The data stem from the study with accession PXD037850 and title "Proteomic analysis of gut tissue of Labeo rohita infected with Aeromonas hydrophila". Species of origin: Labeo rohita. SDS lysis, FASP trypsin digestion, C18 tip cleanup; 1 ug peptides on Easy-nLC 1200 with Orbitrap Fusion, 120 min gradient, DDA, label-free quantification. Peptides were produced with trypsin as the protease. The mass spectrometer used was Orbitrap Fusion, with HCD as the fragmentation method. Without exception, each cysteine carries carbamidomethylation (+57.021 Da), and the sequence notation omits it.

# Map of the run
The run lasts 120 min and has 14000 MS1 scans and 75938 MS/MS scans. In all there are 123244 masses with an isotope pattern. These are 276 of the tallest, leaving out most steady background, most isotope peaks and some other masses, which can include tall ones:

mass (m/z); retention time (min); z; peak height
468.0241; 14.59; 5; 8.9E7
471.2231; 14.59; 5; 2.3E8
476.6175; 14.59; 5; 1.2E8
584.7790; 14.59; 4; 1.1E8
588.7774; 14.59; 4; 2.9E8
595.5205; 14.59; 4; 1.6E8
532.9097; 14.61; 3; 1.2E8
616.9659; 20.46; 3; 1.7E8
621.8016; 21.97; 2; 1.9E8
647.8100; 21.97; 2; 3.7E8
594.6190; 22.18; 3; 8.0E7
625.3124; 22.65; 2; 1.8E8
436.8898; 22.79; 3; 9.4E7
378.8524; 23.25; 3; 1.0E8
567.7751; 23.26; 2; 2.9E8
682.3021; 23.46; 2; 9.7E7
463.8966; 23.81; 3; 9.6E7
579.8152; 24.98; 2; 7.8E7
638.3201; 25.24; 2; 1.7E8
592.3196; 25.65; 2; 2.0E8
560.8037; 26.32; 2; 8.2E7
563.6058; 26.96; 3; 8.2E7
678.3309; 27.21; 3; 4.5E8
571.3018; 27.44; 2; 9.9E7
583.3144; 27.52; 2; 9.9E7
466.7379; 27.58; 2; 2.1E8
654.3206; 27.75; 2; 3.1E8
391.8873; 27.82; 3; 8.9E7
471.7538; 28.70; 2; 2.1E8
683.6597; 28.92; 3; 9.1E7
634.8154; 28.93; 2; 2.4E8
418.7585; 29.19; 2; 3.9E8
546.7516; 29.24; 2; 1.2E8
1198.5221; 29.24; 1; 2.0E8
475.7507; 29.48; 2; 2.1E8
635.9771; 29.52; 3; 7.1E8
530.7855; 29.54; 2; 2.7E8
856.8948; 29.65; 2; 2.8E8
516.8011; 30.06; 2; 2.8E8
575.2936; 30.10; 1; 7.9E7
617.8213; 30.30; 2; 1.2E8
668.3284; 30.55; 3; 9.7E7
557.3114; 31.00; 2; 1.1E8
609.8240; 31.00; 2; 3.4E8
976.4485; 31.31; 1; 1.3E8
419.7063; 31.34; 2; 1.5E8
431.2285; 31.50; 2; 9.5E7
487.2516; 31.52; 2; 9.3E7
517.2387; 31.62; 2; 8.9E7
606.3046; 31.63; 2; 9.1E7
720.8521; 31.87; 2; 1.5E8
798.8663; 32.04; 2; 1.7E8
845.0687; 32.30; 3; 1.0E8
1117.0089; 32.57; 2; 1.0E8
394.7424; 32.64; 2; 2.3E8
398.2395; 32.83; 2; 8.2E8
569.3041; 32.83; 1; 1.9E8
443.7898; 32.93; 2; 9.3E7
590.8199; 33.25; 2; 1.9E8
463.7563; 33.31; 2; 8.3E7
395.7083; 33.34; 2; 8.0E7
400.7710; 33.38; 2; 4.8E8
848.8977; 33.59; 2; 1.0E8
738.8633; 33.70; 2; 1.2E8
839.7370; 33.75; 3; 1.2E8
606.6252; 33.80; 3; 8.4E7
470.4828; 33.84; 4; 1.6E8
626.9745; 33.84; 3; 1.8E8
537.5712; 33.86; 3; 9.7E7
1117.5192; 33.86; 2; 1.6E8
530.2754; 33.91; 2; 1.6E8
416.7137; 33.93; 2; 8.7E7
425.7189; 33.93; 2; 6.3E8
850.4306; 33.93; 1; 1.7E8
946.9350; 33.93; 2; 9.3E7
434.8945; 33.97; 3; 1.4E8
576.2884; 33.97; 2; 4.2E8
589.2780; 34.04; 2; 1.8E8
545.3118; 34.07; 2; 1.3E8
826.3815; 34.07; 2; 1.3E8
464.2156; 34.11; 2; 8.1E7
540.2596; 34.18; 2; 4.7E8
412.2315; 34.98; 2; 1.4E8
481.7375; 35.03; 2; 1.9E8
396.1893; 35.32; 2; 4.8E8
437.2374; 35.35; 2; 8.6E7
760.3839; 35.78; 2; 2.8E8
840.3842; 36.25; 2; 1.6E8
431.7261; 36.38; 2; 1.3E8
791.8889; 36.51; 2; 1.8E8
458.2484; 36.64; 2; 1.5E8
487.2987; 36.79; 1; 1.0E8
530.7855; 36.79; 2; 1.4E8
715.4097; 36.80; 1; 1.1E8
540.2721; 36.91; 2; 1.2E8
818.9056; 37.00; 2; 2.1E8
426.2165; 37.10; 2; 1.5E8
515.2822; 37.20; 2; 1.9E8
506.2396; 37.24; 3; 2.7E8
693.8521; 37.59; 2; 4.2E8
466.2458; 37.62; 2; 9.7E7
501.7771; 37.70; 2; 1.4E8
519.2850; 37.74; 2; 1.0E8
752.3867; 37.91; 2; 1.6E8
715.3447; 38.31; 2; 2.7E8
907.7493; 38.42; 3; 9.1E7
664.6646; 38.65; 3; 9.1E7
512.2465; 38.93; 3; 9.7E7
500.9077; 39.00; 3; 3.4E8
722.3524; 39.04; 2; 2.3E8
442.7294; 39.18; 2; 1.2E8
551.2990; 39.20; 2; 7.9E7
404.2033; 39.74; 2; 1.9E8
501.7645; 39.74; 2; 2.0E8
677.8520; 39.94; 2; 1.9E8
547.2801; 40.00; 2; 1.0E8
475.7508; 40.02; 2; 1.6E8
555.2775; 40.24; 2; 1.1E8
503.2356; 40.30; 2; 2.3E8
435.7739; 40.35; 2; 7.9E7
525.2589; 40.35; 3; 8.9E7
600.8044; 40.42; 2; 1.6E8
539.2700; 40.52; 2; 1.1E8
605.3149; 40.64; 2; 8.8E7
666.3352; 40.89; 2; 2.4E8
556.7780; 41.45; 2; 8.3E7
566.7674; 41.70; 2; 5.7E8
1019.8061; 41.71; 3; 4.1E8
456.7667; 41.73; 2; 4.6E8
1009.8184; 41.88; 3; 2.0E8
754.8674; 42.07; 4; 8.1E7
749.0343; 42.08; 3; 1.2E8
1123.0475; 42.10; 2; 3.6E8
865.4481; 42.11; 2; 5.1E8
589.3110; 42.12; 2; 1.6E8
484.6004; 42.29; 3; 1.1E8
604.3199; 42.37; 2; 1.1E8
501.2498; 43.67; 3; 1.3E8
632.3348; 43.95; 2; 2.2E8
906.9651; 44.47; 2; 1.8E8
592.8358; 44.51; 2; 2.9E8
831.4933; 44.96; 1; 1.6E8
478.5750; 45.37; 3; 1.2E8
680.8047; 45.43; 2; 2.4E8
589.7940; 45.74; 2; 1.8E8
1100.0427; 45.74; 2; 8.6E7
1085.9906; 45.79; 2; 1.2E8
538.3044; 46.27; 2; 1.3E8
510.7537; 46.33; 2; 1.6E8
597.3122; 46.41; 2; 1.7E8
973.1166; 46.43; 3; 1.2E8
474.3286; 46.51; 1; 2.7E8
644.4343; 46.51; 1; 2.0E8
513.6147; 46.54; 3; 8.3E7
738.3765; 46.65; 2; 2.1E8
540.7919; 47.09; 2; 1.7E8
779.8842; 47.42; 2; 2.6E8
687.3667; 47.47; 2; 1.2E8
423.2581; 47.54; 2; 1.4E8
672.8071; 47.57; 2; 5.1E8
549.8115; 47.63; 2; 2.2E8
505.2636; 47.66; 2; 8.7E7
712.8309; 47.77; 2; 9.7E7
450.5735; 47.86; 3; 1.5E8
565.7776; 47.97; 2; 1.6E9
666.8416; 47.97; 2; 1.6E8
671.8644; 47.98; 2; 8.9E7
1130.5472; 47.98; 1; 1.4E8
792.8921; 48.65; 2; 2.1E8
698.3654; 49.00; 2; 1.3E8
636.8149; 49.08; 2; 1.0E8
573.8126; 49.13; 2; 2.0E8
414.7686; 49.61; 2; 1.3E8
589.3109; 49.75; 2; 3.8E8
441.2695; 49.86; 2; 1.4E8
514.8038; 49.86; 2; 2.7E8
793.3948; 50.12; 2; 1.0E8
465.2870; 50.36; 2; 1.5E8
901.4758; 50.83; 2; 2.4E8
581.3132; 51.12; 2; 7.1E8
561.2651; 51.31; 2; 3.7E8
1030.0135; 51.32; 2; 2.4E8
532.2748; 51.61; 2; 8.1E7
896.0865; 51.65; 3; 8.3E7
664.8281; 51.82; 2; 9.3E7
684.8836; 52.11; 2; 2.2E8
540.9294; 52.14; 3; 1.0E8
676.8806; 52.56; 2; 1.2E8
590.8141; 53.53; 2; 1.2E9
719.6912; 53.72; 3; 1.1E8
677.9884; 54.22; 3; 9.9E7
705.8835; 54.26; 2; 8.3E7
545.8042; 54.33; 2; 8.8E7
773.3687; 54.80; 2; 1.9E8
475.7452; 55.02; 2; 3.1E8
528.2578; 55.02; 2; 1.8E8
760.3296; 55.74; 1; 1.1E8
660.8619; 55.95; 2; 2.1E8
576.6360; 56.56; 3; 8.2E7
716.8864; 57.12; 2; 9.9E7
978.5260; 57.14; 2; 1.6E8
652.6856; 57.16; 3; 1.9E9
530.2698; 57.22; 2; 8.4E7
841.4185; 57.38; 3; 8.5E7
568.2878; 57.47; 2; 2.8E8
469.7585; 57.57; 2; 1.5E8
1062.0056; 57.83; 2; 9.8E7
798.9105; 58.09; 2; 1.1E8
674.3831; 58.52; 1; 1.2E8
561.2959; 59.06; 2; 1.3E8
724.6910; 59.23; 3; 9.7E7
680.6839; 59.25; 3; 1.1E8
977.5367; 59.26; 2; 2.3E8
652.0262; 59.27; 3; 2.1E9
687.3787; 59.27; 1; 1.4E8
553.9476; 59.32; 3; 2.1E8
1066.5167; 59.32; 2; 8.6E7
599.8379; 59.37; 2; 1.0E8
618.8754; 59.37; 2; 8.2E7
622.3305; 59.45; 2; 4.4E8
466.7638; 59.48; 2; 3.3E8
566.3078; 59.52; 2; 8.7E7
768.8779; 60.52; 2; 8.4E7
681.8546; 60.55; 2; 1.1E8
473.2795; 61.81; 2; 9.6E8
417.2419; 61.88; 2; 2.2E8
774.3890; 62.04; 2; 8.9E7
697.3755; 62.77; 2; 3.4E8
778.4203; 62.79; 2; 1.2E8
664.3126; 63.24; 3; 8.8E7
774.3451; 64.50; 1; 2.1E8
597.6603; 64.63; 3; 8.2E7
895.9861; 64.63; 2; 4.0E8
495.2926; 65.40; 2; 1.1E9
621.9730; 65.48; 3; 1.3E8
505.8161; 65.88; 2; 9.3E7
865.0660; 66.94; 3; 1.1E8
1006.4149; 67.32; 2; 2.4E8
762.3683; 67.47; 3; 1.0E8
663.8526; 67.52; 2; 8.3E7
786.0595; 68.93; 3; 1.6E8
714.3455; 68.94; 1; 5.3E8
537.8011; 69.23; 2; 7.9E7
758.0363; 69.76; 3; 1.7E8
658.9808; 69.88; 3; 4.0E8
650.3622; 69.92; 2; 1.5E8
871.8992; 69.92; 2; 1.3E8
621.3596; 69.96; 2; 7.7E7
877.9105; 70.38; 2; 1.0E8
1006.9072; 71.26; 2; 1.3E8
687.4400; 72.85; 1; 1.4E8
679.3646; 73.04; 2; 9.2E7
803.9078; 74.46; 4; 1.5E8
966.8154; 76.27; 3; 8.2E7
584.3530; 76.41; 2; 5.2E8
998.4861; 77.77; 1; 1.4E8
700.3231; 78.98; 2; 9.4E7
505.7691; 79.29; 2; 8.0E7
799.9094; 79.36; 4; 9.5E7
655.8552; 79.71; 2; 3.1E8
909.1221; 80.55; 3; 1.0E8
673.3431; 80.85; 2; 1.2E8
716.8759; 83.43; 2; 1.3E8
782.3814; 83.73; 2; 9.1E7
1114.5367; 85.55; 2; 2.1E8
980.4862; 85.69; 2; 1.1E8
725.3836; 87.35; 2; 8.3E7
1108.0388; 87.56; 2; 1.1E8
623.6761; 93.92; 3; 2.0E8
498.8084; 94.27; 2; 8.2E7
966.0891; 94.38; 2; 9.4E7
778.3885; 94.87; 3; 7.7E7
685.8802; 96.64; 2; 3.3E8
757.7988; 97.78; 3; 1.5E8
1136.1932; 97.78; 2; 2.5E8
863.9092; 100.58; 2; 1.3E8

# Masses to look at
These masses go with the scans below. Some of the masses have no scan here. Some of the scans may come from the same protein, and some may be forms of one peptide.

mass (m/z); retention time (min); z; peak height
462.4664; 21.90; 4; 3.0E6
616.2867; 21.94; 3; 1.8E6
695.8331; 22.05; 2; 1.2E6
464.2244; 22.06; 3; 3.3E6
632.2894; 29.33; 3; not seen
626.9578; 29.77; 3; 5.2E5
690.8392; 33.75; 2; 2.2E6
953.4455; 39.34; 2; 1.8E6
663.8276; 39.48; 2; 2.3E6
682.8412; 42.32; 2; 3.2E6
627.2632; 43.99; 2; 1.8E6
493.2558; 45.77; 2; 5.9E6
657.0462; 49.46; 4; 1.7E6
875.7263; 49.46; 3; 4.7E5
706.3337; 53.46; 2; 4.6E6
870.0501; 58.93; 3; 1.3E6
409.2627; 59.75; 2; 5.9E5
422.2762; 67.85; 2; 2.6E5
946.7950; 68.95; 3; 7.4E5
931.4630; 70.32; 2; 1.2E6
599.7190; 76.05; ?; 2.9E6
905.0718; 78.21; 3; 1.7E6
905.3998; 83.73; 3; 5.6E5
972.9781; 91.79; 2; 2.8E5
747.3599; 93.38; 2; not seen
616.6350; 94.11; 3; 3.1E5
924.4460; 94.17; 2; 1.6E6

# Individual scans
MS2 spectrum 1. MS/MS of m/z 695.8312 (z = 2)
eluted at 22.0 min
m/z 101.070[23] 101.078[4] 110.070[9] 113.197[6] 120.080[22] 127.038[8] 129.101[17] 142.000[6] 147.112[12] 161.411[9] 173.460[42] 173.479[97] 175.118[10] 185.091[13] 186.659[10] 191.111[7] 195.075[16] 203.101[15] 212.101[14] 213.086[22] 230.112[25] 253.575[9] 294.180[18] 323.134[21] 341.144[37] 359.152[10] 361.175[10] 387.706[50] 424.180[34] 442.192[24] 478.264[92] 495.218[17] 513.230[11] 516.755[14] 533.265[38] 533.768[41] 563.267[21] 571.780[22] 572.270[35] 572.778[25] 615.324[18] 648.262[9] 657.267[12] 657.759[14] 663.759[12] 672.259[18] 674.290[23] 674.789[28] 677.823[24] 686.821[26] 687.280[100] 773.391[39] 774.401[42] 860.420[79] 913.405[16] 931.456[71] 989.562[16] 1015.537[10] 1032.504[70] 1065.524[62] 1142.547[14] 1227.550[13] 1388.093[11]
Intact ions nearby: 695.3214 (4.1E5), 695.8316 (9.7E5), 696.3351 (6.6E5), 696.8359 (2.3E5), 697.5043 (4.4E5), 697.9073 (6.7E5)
Best hit: ETQTASGTHPSFK
Chance of being right: 99%
Close rivals: none close
Peak assignments: 478.264 is y4, 860.420 is y8, 931.456 is y9, 1032.504 is y10, 773.391 is y7, 341.144 is b3-H2O, 572.270 is y11-NH3++, 686.821 is prec-H2O++, 230.112 is internal-TQ, 442.192 is b4-H2O, 101.070 is imm(Q), 571.780 is y11-H2O++, 120.080 is imm(F), 213.086 is b2-H2O, 294.180 is y2, 615.324 is y5, 129.101 is y1-H2O, 203.101 is a2, 212.101 is internal-TQ-H2O, 1142.547 is y11-H2O, 516.755 is y10++, 185.091 is internal-PS, 147.112 is y1, 513.230 is b5-H2O, 359.152 is b3, 110.070 is imm(H)

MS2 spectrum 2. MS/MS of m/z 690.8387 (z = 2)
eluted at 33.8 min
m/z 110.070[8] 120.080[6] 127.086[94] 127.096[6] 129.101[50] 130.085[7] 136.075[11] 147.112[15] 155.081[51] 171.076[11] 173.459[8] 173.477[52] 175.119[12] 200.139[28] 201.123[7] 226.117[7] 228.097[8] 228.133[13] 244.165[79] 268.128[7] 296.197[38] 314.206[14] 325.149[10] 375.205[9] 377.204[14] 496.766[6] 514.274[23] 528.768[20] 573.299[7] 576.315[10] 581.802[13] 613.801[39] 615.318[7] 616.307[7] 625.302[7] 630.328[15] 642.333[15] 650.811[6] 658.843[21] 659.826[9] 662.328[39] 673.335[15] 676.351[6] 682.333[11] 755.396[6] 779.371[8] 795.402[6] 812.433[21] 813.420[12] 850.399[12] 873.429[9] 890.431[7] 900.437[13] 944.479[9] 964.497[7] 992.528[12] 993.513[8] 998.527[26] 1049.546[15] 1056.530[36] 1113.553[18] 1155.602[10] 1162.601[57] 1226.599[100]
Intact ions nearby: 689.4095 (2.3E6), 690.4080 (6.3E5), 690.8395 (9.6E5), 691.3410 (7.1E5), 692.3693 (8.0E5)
Best hit: GPP[Oxidation]GPM[Oxidation]GIQGPQGR
Chance of being right: 55%
Close rivals: GPP[Oxidation]GP[Oxidation]MGIQGPQGR (20%); another sequence or form (25%)
The site of the modification is ambiguous.
Peak assignments under the best match: 1226.599 is y12, 127.086 is a2, 1162.601 is y12-CH4SO, 155.081 is b2, 613.801 is y12++, 662.328 is y13++, 1056.530 is y10, 514.274 is y5, 812.433 is y8, 658.843 is prec-CH4SO++, 528.768 is y10++, 1113.553 is y11, 630.328 is y13-CH4SO++, 642.333 is y6, 1049.546 is y11-CH4SO, 581.802 is y12-CH4SO++, 992.528 is y10-CH4SO, 175.119 is y1, 682.333 is prec-NH3++, 171.076 is internal-P[Oxidation]G, 325.149 is b4, 268.128 is b3, 226.117 is internal-PQ, 625.302 is y6-NH3, 496.766 is y10-CH4SO++, 795.402 is y8-NH3

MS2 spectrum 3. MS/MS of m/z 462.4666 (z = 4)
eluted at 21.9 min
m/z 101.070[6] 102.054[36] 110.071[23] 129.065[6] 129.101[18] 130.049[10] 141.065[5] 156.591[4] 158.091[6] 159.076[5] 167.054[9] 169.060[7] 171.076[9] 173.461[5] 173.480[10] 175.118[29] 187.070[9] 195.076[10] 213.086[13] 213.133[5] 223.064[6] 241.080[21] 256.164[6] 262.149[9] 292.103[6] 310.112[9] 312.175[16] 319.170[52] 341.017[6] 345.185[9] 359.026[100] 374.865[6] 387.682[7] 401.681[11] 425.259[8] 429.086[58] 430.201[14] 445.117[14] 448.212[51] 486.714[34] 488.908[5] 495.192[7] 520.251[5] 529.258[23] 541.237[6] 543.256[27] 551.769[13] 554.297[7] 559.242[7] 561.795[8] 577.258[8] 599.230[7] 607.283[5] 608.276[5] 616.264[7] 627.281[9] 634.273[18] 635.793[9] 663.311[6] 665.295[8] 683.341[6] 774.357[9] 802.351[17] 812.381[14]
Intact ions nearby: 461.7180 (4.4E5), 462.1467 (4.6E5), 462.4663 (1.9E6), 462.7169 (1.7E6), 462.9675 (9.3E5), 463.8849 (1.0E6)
Best hit: GDHGQIGHP[Oxidation]GLQGEEGSR
Chance of being right: 75%
Close rivals: another sequence or form (25%)
Peak assignments: 319.170 is y3, 448.212 is y4, 102.054 is imm(E), 486.714 is b10++, 175.118 is y1, 543.256 is b11++, 110.071 is imm(H), 634.273 is y6, 802.351 is b8, 430.201 is y4-H2O, 401.681 is b8++, 635.793 is b13++, 310.112 is b3, 171.076 is internal-P[Oxidation]G, 262.149 is y2, 774.357 is a8, 627.281 is b13-NH3++, 187.070 is internal-GE, 665.295 is b7, 577.258 is y5, 616.264 is y6-H2O, 495.192 is b5, 169.060 is internal-GE-H2O, 559.242 is y5-H2O, 292.103 is b3-H2O, 101.070 is imm(Q), 158.091 is y1-NH3, 608.276 is b6, 159.076 is internal-GE-CO, 607.283 is b12++

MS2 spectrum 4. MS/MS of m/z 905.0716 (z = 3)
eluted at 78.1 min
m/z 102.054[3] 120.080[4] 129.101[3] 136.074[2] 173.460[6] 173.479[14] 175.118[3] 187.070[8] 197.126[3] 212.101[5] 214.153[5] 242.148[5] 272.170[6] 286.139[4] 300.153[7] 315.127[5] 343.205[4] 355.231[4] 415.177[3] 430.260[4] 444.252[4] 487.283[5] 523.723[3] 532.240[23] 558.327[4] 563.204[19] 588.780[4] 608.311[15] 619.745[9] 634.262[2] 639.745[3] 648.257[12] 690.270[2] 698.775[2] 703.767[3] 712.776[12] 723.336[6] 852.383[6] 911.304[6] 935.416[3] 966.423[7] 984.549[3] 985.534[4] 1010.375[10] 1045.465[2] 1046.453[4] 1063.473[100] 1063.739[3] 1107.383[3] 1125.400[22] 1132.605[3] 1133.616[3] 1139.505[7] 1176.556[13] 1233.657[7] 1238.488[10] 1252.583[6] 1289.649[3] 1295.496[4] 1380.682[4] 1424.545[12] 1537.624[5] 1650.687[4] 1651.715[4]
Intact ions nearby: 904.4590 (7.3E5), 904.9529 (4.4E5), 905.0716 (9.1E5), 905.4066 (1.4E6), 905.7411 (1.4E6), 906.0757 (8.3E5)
Best hit: NGQDHDEDVDLGELLPNEDGTFQR
Chance of being right: 99%
Close rivals: none close
Peak assignments: 1063.473 is y9, 532.240 is y9++, 1125.400 is b10, 563.204 is b10++, 608.311 is y5, 1176.556 is y10, 1424.545 is b13, 712.776 is b13++, 648.257 is b12++, 1238.488 is b11, 1010.375 is b9, 619.745 is b11++, 187.070 is internal-GE, 966.423 is y8, 300.153 is internal-LGE, 911.304 is b8, 852.383 is y7, 723.336 is y6, 1537.624 is b14, 212.101 is internal-PN, 1046.453 is y9-NH3, 1295.496 is b12, 588.780 is y10++, 120.080 is imm(F), 703.767 is b13-H2O++, 415.177 is internal-DLGE, 1107.383 is b10-H2O, 102.054 is imm(E), 523.723 is y9-NH3++, 175.118 is y1, 1289.649 is y11, 639.745 is b12-NH3++, 1045.465 is y9-H2O
Likely also present: VADASIIGFGGDYDGVPR, charge 2, m/z 904.95; its peaks: 272.170 is y2, 286.139 is b3, 935.416 is y9, 1139.505 is y11, 1252.583 is y12

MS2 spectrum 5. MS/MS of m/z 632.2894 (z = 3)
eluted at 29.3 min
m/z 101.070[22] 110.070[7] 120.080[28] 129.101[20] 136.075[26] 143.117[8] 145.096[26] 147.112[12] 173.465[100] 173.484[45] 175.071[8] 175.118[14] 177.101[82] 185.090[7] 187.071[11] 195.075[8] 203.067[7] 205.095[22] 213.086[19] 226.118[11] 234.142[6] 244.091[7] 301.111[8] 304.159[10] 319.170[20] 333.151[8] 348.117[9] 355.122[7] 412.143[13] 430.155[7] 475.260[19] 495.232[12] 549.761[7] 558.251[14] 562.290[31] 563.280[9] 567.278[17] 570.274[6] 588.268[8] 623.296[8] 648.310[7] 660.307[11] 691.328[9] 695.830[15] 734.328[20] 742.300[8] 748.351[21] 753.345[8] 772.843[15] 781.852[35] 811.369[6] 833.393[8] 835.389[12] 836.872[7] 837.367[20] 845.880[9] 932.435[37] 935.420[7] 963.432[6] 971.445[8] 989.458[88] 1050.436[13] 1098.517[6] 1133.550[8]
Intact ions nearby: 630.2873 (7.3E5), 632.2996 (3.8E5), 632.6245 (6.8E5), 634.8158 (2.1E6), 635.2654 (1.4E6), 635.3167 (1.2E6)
Best hit: no confident match

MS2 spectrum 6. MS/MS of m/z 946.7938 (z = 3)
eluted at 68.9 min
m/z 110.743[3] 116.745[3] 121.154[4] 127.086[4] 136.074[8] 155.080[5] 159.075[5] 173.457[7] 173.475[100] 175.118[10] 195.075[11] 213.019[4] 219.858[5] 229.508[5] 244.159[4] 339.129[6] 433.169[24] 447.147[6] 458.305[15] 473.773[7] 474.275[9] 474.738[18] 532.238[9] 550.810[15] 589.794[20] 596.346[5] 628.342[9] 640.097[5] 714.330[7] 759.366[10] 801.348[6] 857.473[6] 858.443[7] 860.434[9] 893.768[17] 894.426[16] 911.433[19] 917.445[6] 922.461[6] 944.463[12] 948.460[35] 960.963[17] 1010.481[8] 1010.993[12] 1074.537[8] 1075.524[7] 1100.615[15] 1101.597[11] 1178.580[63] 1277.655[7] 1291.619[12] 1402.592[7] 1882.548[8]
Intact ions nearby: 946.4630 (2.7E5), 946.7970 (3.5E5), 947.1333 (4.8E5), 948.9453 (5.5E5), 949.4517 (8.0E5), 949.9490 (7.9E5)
Best hit: ASPGYDVQVVGEDGSVVPHGQEGDLGIR picked at isotope +1
Chance of being right: 90%
Close rivals: none close
Peak assignments: 1178.580 is y11, 433.169 is internal-PGYD, 589.794 is y11++, 911.433 is y18++, 893.768 is y26+++, 960.963 is y19++, 458.305 is y4, 1291.619 is y25++, 944.463 is y9, 175.118 is y1, 532.238 is internal-PGYDV, 1074.537 is y21++, 136.074 is imm(Y), 1277.655 is y12, 159.075 is b2

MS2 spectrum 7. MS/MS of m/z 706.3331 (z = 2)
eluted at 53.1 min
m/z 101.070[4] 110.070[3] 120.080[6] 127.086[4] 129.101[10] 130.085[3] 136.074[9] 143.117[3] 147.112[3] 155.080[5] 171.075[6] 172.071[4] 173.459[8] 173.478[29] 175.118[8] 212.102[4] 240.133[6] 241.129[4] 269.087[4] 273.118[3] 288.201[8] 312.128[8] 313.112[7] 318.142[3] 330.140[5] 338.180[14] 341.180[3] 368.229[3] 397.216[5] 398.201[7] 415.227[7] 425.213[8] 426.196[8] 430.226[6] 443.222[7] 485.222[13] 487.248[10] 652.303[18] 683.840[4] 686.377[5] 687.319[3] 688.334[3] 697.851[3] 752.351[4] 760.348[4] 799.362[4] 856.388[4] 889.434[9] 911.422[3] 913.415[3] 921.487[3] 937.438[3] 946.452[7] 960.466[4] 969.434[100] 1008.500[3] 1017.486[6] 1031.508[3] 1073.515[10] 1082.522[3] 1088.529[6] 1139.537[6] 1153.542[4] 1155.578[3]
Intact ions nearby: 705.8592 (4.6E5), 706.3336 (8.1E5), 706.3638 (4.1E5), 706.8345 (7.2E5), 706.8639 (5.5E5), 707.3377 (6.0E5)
Best hit: GNTGLP[Oxidation]GFP[Oxidation]GSYGR
Chance of being right: 75%
Close rivals: another sequence or form (25%)
Peak assignments: 969.434 is y9, 652.303 is y6, 485.222 is y9++, 136.074 is imm(Y), 312.128 is b4-H2O, 175.118 is y1, 426.196 is b5-NH3, 425.213 is b5-H2O, 415.227 is a5, 313.112 is b4-NH3, 443.222 is b5, 171.075 is internal-P[Oxidation]G, 1139.537 is y11, 120.080 is imm(F), 330.140 is b4, 856.388 is y8, 799.362 is y7, 760.348 is b8, 172.071 is b2, 273.118 is b3, 1082.522 is y10, 341.180 is internal-GLP[Oxidation]G, 318.142 is internal-P[Oxidation]GF

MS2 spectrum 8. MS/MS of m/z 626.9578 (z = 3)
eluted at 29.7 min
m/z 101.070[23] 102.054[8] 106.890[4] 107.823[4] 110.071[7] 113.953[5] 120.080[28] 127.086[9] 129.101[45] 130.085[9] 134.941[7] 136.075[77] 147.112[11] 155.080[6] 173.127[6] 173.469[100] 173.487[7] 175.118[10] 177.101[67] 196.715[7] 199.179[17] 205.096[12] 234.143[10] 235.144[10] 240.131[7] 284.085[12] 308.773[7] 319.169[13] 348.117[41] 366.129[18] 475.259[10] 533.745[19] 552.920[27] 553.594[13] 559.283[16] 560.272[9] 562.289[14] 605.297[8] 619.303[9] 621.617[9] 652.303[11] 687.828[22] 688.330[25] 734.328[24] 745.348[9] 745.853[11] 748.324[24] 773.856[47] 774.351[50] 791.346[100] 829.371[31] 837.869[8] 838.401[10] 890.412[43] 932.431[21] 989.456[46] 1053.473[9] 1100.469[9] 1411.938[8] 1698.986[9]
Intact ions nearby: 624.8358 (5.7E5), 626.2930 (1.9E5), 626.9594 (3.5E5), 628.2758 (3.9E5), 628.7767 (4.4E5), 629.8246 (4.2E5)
Best hit: GFQGDAGEKGPSGESGVSGR
Chance of being right: 99%
Close rivals: none close
Peak assignments: 177.101 is a2, 774.351 is y17++ iso1, 773.856 is y17++, 989.456 is y11, 890.412 is b9, 829.371 is y18-NH3++, 120.080 is imm(F), 688.330 is y15++ iso1, 101.070 is imm(Q), 687.828 is y15++, 932.431 is y10, 559.283 is y12++, 562.289 is y6, 319.169 is y3, 205.096 is b2, 652.303 is y14++, 745.853 is y16++ iso1, 175.118 is y1, 475.259 is y5, 745.348 is y16++, 837.869 is y18++, 102.054 is imm(E)

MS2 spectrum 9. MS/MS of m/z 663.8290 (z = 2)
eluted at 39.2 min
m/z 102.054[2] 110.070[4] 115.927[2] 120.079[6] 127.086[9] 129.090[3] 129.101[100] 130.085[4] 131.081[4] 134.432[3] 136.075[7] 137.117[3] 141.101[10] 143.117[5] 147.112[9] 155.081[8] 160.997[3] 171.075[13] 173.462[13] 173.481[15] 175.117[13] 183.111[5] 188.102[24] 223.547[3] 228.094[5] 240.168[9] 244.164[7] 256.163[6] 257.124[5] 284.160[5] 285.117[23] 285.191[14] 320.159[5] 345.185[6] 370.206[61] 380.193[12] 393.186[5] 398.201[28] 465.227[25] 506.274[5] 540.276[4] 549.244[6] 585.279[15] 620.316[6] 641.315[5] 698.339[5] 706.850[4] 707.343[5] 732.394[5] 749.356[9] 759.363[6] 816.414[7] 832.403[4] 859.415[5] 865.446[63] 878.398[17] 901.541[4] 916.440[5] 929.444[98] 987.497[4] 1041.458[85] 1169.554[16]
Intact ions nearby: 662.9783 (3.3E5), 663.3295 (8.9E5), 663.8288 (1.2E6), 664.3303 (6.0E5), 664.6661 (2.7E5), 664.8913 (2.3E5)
Best hit: GGP[Oxidation]GLP[Oxidation]GPIGM[Oxidation]P[Oxidation]GR
Chance of being right: 65%
Close rivals: another sequence or form (35%)
Peak assignments: 929.444 is y9, 865.446 is y9-CH4SO, 370.206 is a5, 398.201 is b5, 465.227 is y9++, 285.117 is b4, 175.117 is y1, 380.193 is y7++, 549.244 is y5, 345.185 is y3, 257.124 is a4, 284.160 is internal-P[Oxidation]GL, 228.094 is b3

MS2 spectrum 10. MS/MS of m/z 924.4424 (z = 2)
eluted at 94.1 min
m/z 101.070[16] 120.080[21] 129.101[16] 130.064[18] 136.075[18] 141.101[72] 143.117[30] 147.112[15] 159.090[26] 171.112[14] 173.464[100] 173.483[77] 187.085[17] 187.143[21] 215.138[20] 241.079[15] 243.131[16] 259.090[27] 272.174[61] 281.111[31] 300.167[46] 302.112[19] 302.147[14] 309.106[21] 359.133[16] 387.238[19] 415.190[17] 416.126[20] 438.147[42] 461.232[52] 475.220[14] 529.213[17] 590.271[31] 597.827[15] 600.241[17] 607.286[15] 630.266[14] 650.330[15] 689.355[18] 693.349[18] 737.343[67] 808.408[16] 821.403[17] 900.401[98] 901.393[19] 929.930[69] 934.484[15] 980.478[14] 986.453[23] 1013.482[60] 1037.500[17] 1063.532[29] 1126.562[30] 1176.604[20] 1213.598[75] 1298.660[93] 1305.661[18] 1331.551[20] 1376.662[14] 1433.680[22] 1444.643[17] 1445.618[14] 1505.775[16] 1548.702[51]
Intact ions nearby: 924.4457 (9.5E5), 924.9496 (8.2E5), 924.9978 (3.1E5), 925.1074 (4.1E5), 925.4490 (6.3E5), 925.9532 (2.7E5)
Best hit: LWDGYSLLYFEGQEK
Chance of being right: 99%
Close rivals: none close
Peak assignments: 900.401 is y7, 1213.598 is y10, 737.343 is y6, 272.174 is a2, 1013.482 is y8, 461.232 is y4, 1548.702 is y13, 300.167 is b2, 590.271 is y5, 1126.562 is y9, 159.090 is imm(W), 1433.680 is y12, 120.080 is imm(F), 136.075 is imm(Y), 415.190 is b3, 129.101 is y1-H2O, 359.133 is internal-WDG, 101.070 is imm(Q), 147.112 is y1, 1376.662 is y11
Likely also present: TLQSLEIELQSQLSMK, charge 2, m/z 924.50; its peaks: 215.138 is b2, 693.349 is y6, 1063.532 is y9, 1305.661 is y11, 1505.775 is y13

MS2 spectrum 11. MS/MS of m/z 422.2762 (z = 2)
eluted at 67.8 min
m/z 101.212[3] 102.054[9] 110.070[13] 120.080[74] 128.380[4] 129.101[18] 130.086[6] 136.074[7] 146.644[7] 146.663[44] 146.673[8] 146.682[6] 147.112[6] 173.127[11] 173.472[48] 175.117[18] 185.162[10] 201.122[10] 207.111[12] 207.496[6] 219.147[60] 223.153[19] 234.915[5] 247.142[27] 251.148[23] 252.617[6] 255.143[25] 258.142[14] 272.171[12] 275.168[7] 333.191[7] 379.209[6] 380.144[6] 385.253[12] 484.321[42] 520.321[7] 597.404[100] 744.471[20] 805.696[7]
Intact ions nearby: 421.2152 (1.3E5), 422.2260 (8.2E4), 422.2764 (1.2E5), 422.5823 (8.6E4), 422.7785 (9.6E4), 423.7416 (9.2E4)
Best hit: VFLVLPR
Chance of being right: 99%
Close rivals: none close
Peak assignments: 597.404 is y5, 120.080 is imm(F), 219.147 is a2, 484.321 is y4, 247.142 is b2, 255.143 is y2-NH3, 744.471 is y6, 175.117 is y1, 385.253 is y3, 272.171 is y2

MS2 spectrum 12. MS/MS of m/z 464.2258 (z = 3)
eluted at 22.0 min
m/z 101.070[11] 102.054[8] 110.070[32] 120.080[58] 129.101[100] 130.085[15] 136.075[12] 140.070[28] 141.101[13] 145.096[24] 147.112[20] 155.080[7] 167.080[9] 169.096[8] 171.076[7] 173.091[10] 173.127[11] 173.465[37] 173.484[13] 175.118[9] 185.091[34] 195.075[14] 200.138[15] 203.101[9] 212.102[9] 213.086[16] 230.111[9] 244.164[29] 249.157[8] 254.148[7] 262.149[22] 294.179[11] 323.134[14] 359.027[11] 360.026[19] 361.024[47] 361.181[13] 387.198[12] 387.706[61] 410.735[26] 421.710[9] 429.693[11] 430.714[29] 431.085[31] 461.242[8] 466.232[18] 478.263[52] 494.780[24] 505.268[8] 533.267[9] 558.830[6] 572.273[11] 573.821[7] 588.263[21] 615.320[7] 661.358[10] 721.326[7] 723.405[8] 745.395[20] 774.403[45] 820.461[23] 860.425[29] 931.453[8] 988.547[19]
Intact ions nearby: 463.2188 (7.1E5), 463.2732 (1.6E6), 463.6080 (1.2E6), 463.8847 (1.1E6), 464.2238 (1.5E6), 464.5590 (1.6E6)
Same neutral mass as scan 1, in a different charge state and at about the same time. Shared peaks include scan 1's y1, y2, y4, y5, y8 and y9.
Best hit: ETQTASGTHPSFK
Chance of being right: 99%
Close rivals: none close
Peak assignments: 129.101 is y1-H2O, 120.080 is imm(F), 478.263 is y4, 110.070 is imm(H), 860.425 is y8, 430.714 is y8++, 147.112 is y1, 466.232 is y9++, 213.086 is b2-H2O, 130.085 is y1-NH3, 387.198 is y7++, 294.179 is y2, 572.273 is y11-NH3++, 101.070 is imm(Q), 421.710 is y8-H2O++, 203.101 is a2, 102.054 is a1, 931.453 is y9, 615.320 is y5

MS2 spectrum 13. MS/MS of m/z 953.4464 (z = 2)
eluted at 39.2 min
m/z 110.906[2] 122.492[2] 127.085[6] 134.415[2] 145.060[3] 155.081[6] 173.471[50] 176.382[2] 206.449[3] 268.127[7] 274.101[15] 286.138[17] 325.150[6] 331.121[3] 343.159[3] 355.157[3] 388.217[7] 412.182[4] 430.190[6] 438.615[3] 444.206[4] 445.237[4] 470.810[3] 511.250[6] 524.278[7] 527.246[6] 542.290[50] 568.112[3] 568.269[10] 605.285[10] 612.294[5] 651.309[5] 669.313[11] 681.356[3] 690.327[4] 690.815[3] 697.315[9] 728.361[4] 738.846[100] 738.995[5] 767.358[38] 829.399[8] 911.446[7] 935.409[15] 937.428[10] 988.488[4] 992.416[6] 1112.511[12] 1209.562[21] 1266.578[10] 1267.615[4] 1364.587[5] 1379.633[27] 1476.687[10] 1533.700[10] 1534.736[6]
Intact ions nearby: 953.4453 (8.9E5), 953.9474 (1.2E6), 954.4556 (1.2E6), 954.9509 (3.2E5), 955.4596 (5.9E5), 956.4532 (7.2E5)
Best hit: SGEVGPP[Oxidation]GPPGETGEPGPSGK
Chance of being right: 90%
Close rivals: none close
Peak assignments: 738.846 is y16++, 542.290 is y6, 767.358 is y17++, 1379.633 is y15, 1209.562 is y13, 286.138 is internal-GEV, 274.101 is b3, 1112.511 is y12, 669.313 is a8, 605.285 is y13++, 1533.700 is y17, 1266.578 is y14, 1476.687 is y16, 697.315 is b8, 829.399 is y9, 388.217 is y4, 524.278 is y6-H2O, 268.127 is internal-GPP[Oxidation], 127.085 is internal-GP-CO, 155.081 is internal-GP, 325.150 is internal-GPP[Oxidation]G, 430.190 is b5, 527.246 is b6, 1364.587 is b15, 412.182 is b5-H2O, 445.237 is y5, 690.327 is y15++, 343.159 is internal-GEVG, 355.157 is b4-H2O, 145.060 is b2

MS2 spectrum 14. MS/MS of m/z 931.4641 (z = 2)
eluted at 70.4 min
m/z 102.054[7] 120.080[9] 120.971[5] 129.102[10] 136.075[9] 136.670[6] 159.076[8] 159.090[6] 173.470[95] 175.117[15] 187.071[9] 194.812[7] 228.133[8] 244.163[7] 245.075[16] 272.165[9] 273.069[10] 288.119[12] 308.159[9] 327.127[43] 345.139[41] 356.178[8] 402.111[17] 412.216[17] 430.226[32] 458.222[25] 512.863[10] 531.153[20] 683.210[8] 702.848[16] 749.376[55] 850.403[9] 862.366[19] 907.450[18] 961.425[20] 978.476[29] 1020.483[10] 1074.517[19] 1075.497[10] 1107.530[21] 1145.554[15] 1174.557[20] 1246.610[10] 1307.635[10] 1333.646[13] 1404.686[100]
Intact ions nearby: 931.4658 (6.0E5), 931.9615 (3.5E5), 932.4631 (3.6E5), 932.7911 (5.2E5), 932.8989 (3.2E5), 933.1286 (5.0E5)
Best hit: GETGIPSIEAGTP[Oxidation]GEVGFK
Chance of being right: 65%
Close rivals: another sequence or form (35%)
Peak assignments: 1404.686 is y14, 749.376 is y7, 327.127 is b4-H2O, 345.139 is b4, 430.226 is a5, 978.476 is y10, 458.222 is b5, 1107.530 is y11, 907.450 is y9, 702.848 is y14++, 288.119 is b3, 1307.635 is y13, 129.102 is y1-H2O, 120.080 is imm(F), 187.071 is b2, 159.076 is a2, 102.054 is imm(E)

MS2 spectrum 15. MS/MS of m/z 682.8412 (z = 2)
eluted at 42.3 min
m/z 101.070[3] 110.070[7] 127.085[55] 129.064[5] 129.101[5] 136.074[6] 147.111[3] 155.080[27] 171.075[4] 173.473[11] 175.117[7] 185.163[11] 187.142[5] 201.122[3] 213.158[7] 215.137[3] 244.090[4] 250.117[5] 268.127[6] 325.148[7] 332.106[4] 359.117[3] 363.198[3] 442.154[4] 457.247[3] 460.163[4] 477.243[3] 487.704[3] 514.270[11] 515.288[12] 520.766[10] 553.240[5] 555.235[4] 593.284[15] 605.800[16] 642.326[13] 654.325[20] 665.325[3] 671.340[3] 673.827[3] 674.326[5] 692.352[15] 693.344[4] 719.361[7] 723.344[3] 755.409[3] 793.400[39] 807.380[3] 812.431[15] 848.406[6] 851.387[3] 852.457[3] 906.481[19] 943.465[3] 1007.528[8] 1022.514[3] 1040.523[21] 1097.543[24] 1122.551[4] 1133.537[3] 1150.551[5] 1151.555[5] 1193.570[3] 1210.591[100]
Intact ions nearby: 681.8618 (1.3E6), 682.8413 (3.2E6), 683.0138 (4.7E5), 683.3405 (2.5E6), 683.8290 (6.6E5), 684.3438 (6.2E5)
Best hit: GPP[Oxidation]GPMGIQGPQGR
Chance of being right: 99%
Close rivals: none close
Peak assignments: 1210.591 is y12, 127.085 is a2, 155.080 is b2, 1097.543 is y11, 1040.523 is y10, 654.325 is y13++, 605.800 is y12++, 812.431 is y8, 642.326 is y6, 514.270 is y5, 520.766 is y10++, 175.117 is y1, 325.148 is b4, 268.127 is b3, 553.240 is b6, 674.326 is prec-NH3++, 250.117 is b3-H2O, 171.075 is internal-P[Oxidation]G, 101.070 is imm(Q), 943.465 is y9, 673.827 is prec-H2O++, 457.247 is y4, 723.344 is b8, 755.409 is y7, 1193.570 is y12-NH3, 1133.537 is b12

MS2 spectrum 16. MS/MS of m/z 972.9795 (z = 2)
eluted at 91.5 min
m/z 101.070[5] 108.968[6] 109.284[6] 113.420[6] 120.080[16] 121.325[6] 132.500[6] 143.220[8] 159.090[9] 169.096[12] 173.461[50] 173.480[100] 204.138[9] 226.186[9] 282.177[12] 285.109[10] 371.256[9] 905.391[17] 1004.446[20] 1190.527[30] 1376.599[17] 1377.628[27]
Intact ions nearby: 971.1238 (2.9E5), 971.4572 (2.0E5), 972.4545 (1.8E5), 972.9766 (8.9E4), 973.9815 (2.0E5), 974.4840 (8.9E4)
Best hit: SSLPALWWVNDSGEEVR
Chance of being right: 75%
Close rivals: another sequence or form (25%)
Peak assignments: 1190.527 is y10, 1004.446 is y9, 905.391 is y8, 1376.599 is y11, 159.090 is imm(W)

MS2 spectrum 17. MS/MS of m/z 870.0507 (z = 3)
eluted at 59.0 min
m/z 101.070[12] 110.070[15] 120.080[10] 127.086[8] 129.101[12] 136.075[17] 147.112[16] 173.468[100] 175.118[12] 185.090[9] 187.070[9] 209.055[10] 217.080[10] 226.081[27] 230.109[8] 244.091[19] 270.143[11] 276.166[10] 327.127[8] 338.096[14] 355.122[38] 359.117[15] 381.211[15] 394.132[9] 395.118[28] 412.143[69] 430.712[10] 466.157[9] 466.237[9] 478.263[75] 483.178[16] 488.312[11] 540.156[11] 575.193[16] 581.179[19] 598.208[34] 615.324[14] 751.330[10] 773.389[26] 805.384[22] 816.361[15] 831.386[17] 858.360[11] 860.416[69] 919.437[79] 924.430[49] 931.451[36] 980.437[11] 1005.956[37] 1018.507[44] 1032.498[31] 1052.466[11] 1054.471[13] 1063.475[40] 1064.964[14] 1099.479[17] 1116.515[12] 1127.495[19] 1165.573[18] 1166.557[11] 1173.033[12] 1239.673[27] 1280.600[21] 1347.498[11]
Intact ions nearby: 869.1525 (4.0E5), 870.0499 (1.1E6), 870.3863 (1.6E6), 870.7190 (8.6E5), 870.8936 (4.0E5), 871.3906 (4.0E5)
Against scan 12, this peptide measures about 1217.47 Da heavier. Shared peaks include scan 12's y1, y4, y5, y8, y8++, y9 and y9++.
Best hit: [Gln->pyro-Glu]-QNEGADYWDRETQTASGTHPSFK
Chance of being right: 99%
Close rivals: none close
Peak assignments: 478.263 is y4, 412.143 is b4, 860.416 is y8, 924.430 is y16++, 1063.475 is y18++, 355.122 is b3, 1005.956 is y17++, 931.451 is y9, 598.208 is b6, 1032.498 is y10, 395.118 is b4-NH3, 226.081 is b2, 773.389 is y7, 1127.495 is y20++, 244.091 is internal-NE, 581.179 is b6-NH3, 136.075 is imm(Y), 831.386 is y15++, 147.112 is y1, 483.178 is b5, 110.070 is imm(H), 381.211 is y3, 338.096 is b3-NH3, 615.324 is y5, 1054.471 is y18-H2O++, 129.101 is y1-H2O, 101.070 is imm(Q), 1347.498 is b11, 430.712 is y8++, 209.055 is b2-NH3, 120.080 is imm(F), 187.070 is internal-EG, 466.237 is y9++, 394.132 is b4-H2O, 185.090 is internal-PS, 466.157 is b5-NH3, 327.127 is a3
Likely also present: SENEDFVNSDDIVTR, charge 2, m/z 870.39; its peaks: 175.118 is y1, 217.080 is b2, 276.166 is y2, 488.312 is y4, 575.193 is b5, 919.437 is y8, 1018.507 is y9, 1165.573 is y10, 1280.600 is y11

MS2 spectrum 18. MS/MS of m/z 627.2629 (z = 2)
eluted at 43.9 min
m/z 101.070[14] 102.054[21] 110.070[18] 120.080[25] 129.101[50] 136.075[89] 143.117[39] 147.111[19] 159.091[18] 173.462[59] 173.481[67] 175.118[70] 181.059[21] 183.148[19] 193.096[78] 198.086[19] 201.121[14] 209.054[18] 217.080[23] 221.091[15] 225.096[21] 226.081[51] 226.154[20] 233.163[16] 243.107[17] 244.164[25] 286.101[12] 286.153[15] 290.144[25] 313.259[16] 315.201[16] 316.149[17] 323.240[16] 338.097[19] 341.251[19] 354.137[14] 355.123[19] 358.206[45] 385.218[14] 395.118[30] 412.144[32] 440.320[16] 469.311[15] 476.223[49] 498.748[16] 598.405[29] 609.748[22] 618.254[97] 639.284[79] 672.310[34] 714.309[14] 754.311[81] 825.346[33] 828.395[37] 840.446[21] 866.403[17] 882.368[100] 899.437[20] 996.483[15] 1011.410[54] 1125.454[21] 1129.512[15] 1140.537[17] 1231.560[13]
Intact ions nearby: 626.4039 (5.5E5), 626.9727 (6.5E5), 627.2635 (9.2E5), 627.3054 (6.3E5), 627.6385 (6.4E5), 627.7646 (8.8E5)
Best hit: QNEGADYWDR
Chance of being right: 99%
Close rivals: none close
Peak assignments: 882.368 is y7, 618.254 is prec-H2O++, 136.075 is imm(Y), 754.311 is y5, 639.284 is y4, 175.118 is y1, 1011.410 is y8, 226.081 is b2-NH3, 476.223 is y3, 825.346 is y6, 412.144 is b4-NH3, 290.144 is y2, 1125.454 is y9, 102.054 is imm(E), 225.096 is b2-H2O, 355.123 is b3-NH3, 159.091 is imm(W), 243.107 is b2, 101.070 is a1, 354.137 is b3-H2O

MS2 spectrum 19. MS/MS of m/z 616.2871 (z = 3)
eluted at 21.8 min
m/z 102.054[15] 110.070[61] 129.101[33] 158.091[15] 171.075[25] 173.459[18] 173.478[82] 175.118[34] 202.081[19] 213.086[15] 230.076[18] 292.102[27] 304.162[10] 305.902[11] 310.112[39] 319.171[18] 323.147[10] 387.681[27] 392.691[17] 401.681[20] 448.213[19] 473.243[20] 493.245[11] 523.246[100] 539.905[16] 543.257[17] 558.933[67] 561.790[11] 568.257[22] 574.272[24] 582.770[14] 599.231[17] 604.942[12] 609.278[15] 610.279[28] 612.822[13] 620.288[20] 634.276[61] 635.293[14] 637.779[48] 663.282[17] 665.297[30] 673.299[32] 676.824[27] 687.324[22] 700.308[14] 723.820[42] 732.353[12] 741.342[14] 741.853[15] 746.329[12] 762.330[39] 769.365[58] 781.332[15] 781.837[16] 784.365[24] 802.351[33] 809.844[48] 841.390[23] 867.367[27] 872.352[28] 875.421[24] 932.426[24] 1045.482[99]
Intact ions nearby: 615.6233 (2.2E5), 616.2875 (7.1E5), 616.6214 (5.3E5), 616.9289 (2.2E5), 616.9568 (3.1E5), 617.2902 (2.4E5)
Best hit: GDHGQIGHP[Oxidation]GLQGEEGSR
Chance of being right: 90%
Close rivals: none close
Peak assignments: 523.246 is y10++, 1045.482 is y10, 558.933 is y16+++, 110.070 is imm(H), 634.276 is y6, 769.365 is y15++, 762.330 is y7, 310.112 is b3, 175.118 is y1, 802.351 is b8, 665.297 is b7, 610.279 is prec-H2O+++, 676.824 is y13++, 292.102 is b3-H2O, 171.075 is internal-P[Oxidation]G, 932.426 is y9, 875.421 is y8, 401.681 is b8++, 620.288 is y12++, 448.213 is y4, 319.171 is y3, 543.257 is b11++, 158.091 is y1-NH3, 102.054 is imm(E), 582.770 is y11-H2O++, 700.308 is b14++, 732.353 is y14-NH3++, 323.147 is internal-HGQ

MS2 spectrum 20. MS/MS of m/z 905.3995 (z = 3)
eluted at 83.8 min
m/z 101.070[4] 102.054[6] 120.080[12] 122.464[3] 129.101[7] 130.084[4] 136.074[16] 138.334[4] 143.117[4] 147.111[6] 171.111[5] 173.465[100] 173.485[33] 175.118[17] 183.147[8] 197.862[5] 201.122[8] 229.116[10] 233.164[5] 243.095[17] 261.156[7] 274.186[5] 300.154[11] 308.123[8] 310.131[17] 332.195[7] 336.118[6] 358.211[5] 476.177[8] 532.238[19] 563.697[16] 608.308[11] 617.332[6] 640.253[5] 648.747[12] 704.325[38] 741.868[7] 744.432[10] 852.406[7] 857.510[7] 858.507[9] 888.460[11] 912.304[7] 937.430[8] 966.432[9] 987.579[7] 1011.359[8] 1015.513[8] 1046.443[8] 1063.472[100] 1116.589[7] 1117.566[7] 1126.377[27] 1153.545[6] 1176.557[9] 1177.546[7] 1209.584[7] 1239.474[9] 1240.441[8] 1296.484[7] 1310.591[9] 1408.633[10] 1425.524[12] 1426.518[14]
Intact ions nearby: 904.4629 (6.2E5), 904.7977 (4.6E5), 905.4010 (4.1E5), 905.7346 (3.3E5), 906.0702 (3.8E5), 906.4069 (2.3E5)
Against scan 4, the neutral mass is about 0.98 Da heavier. The peaks in common include that scan's y1, y5, y8, y9, y9++ and y10. Shifted by that mass, divided by the ion's charge: scan 4's b8 to 912.304, b9 to 1011.359, b10 to 1126.377, b10++ to 563.697, b11 to 1239.474.
Best hit: N[Deamidated]GQDHDEDVDLGELLPNEDGTFQR
Chance of being right: 80%
Close rivals: another sequence or form (20%)
Peak assignments: 1063.472 is y9, 1126.377 is b10, 532.238 is y9++, 175.118 is y1, 563.697 is b10++, 1426.518 is b13 iso1, 120.080 is imm(F), 648.747 is b12++, 1425.524 is b13, 300.154 is internal-LGE, 608.308 is y5, 1239.474 is b11, 966.432 is y8, 1176.557 is y10, 1046.443 is y9-NH3, 1011.359 is b9, 912.304 is b8, 1296.484 is b12, 852.406 is y15++, 102.054 is imm(E), 101.070 is imm(Q)

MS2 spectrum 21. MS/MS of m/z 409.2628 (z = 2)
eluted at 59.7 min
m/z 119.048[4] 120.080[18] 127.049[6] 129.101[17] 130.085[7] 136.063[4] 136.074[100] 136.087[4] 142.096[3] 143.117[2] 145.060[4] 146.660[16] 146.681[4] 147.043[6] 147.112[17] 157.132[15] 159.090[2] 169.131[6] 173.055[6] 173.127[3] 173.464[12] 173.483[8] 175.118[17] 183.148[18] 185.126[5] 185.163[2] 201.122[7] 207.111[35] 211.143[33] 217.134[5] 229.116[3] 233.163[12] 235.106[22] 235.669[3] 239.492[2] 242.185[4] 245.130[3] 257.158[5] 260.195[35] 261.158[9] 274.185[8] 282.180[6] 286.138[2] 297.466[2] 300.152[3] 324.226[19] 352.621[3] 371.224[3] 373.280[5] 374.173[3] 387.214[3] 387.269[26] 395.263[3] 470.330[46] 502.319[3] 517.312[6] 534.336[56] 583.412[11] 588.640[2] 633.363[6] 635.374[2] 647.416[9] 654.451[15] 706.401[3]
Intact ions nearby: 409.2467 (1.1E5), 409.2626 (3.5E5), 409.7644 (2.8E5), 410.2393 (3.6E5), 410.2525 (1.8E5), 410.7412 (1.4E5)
Best hit: YAIPIIK
Chance of being right: 99%
Close rivals: none close
Peak assignments: 136.074 is imm(Y), 470.330 is y4, 207.111 is a2, 260.195 is y2, 211.143 is internal-IP, 235.106 is b2, 324.226 is internal-IPI, 183.148 is internal-IP-CO, 129.101 is y1-H2O, 147.112 is y1, 654.451 is y6, 157.132 is internal-AI-CO, 583.412 is y5, 130.085 is y1-NH3, 282.180 is internal-AIP, 185.126 is internal-AI, 373.280 is y3, 242.185 is y2-H2O, 395.263 is internal-AIPI, 235.669 is y4++
Likely also present: GDIFLVR, charge 2, m/z 410.24; its peaks: 173.055 is b2, 175.118 is y1, 274.185 is y2, 286.138 is b3, 387.269 is y3, 534.336 is y4, 647.416 is y5

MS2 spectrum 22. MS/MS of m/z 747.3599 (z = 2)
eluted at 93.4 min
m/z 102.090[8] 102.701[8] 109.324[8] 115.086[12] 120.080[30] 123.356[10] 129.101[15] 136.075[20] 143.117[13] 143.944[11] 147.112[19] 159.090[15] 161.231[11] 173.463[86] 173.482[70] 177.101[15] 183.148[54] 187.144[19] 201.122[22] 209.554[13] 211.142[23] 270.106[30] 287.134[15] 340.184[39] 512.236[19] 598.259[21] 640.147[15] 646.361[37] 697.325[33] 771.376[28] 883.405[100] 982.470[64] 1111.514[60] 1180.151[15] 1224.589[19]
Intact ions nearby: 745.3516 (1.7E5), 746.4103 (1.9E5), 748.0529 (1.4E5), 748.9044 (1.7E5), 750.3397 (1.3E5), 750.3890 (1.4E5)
Best hit: GDPLEVWVYMER
Chance of being right: 99%
Close rivals: none close
Peak assignments: 883.405 is y6, 982.470 is y7, 1111.514 is y8, 183.148 is internal-PL-CO, 340.184 is internal-PLE, 697.325 is y5, 270.106 is b3, 211.142 is internal-PL, 598.259 is y4, 136.075 is imm(Y), 512.236 is b5, 1224.589 is y9, 287.134 is y2-NH3, 159.090 is imm(W)

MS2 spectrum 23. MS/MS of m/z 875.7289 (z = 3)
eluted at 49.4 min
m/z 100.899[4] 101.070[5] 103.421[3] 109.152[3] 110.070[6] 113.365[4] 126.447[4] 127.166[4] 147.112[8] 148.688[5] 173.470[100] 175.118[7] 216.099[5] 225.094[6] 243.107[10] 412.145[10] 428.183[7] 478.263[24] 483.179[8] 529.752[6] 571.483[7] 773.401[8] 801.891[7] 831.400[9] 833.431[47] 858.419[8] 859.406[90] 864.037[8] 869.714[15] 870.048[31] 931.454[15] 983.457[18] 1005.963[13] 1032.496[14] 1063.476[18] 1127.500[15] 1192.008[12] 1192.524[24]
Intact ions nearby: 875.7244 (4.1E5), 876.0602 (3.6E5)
Compared with scan 17, this peptide measures about 17.03 Da heavier. Shared peaks include scan 17's y4, y7, y9, y10, y15++, y17++, y18++ and y20++.
Best hit: QNEGADYWDRETQTASGTHPSFK
Chance of being right: 90%
Close rivals: none close
Peak assignments: 870.048 is prec-NH3+++, 478.263 is y4, 1063.476 is y18++, 1127.500 is y20++, 869.714 is prec-H2O+++, 931.454 is y9, 1032.496 is y10, 1005.963 is y17++, 1192.008 is y21++, 243.107 is b2, 412.145 is b4-NH3, 831.400 is y15++, 773.401 is y7, 147.112 is y1, 483.179 is b5-NH3, 110.070 is imm(H), 225.094 is b2-H2O, 101.070 is a1

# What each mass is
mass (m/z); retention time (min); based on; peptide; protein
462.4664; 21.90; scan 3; GDHGQIGHP[Oxidation]GLQGEEGSR (uncertain); Collagen alpha-2(IV) chain-like protein (A0A498LX83), if the peptide is right
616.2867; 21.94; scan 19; GDHGQIGHP[Oxidation]GLQGEEGSR; Collagen alpha-2(IV) chain-like protein (A0A498LX83)
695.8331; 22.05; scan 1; ETQTASGTHPSFK; MHC class I (A0A498M1E1)
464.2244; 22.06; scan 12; ETQTASGTHPSFK; MHC class I (A0A498M1E1)
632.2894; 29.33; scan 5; unassigned; -
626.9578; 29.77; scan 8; GFQGDAGEKGPSGESGVSGR; Collagen alpha-2(IV) chain-like protein (A0A498LX83)
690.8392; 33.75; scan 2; GPP[Oxidation]GPM[Oxidation]GIQGPQGR (uncertain); Collagen alpha-2(IV) chain-like protein (A0A498LX83), if the peptide is right
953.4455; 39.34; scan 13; SGEVGPP[Oxidation]GPPGETGEPGPSGK; Collagen alpha-2(IV) chain-like protein (A0A498LX83)
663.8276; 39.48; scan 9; GGP[Oxidation]GLP[Oxidation]GPIGM[Oxidation]P[Oxidation]GR (uncertain); Collagen alpha-2(IV) chain-like protein (A0A498LX83), if the peptide is right
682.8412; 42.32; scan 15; GPP[Oxidation]GPMGIQGPQGR; Collagen alpha-2(IV) chain-like protein (A0A498LX83)
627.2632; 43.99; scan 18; QNEGADYWDR; MHC class I (A0A498M1E1)
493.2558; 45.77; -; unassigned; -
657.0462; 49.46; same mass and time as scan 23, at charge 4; QNEGADYWDRETQTASGTHPSFK; MHC class I (A0A498M1E1)
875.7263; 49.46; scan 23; QNEGADYWDRETQTASGTHPSFK; MHC class I (A0A498M1E1)
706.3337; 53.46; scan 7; GNTGLP[Oxidation]GFP[Oxidation]GSYGR (uncertain); Collagen alpha-2(IV) chain-like protein (A0A498LX83), if the peptide is right
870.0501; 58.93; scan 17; [Gln->pyro-Glu]-QNEGADYWDRETQTASGTHPSFK; MHC class I (A0A498M1E1)
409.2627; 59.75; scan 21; YAIPIIK; RNA helicase (A0ABQ8MCY6)
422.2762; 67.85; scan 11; VFLVLPR; medium-chain acyl-CoA ligase (A0A498MN45)
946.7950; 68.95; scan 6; ASPGYDVQVVGEDGSVVPHGQEGDLGIR picked at isotope +1; medium-chain acyl-CoA ligase (A0A498MN45)
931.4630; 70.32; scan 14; GETGIPSIEAGTP[Oxidation]GEVGFK (uncertain); Collagen alpha-2(IV) chain-like protein (A0A498LX83), if the peptide is right
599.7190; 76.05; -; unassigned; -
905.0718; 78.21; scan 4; NGQDHDEDVDLGELLPNEDGTFQR; MHC class I (A0A498M1E1)
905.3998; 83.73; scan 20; N[Deamidated]GQDHDEDVDLGELLPNEDGTFQR (uncertain); MHC class I (A0A498M1E1), if the peptide is right
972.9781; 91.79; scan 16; SSLPALWWVNDSGEEVR (uncertain); medium-chain acyl-CoA ligase (A0A498MN45), if the peptide is right
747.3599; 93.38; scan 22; GDPLEVWVYMER; Collagen alpha-2(IV) chain-like protein (A0A498LX83)
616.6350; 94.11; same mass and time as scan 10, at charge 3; LWDGYSLLYFEGQEK; Collagen alpha-2(IV) chain-like protein (A0A498LX83)
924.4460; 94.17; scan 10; LWDGYSLLYFEGQEK; Collagen alpha-2(IV) chain-like protein (A0A498LX83)

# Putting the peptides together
- Scans 1, 4, 12, 17, 18 and 23: 4 peptides of MHC class I (ROHU_008996, A0A498M1E1). These scans cover residues 209-231 and 372-395 of its 479 residues. Scan 20 may belong here too.
- Scans 6 and 11: 2 peptides of medium-chain acyl-CoA ligase (ROHU_025250, A0A498MN45). These scans cover residues 96-102 and 306-333 of its 467 residues. Scan 16 may belong here too.
- Scans 8, 10, 13, 15, 19 and 22: 6 peptides of Collagen alpha-2(IV) chain-like protein (ROHU_029126, A0A498LX83). These scans cover residues 144-155, 701-721, 1150-1169, 1226-1239, 1277-1294 and 1335-1349 of its 1535 residues. Scans 2, 3, 7, 9 and 14 may belong here too.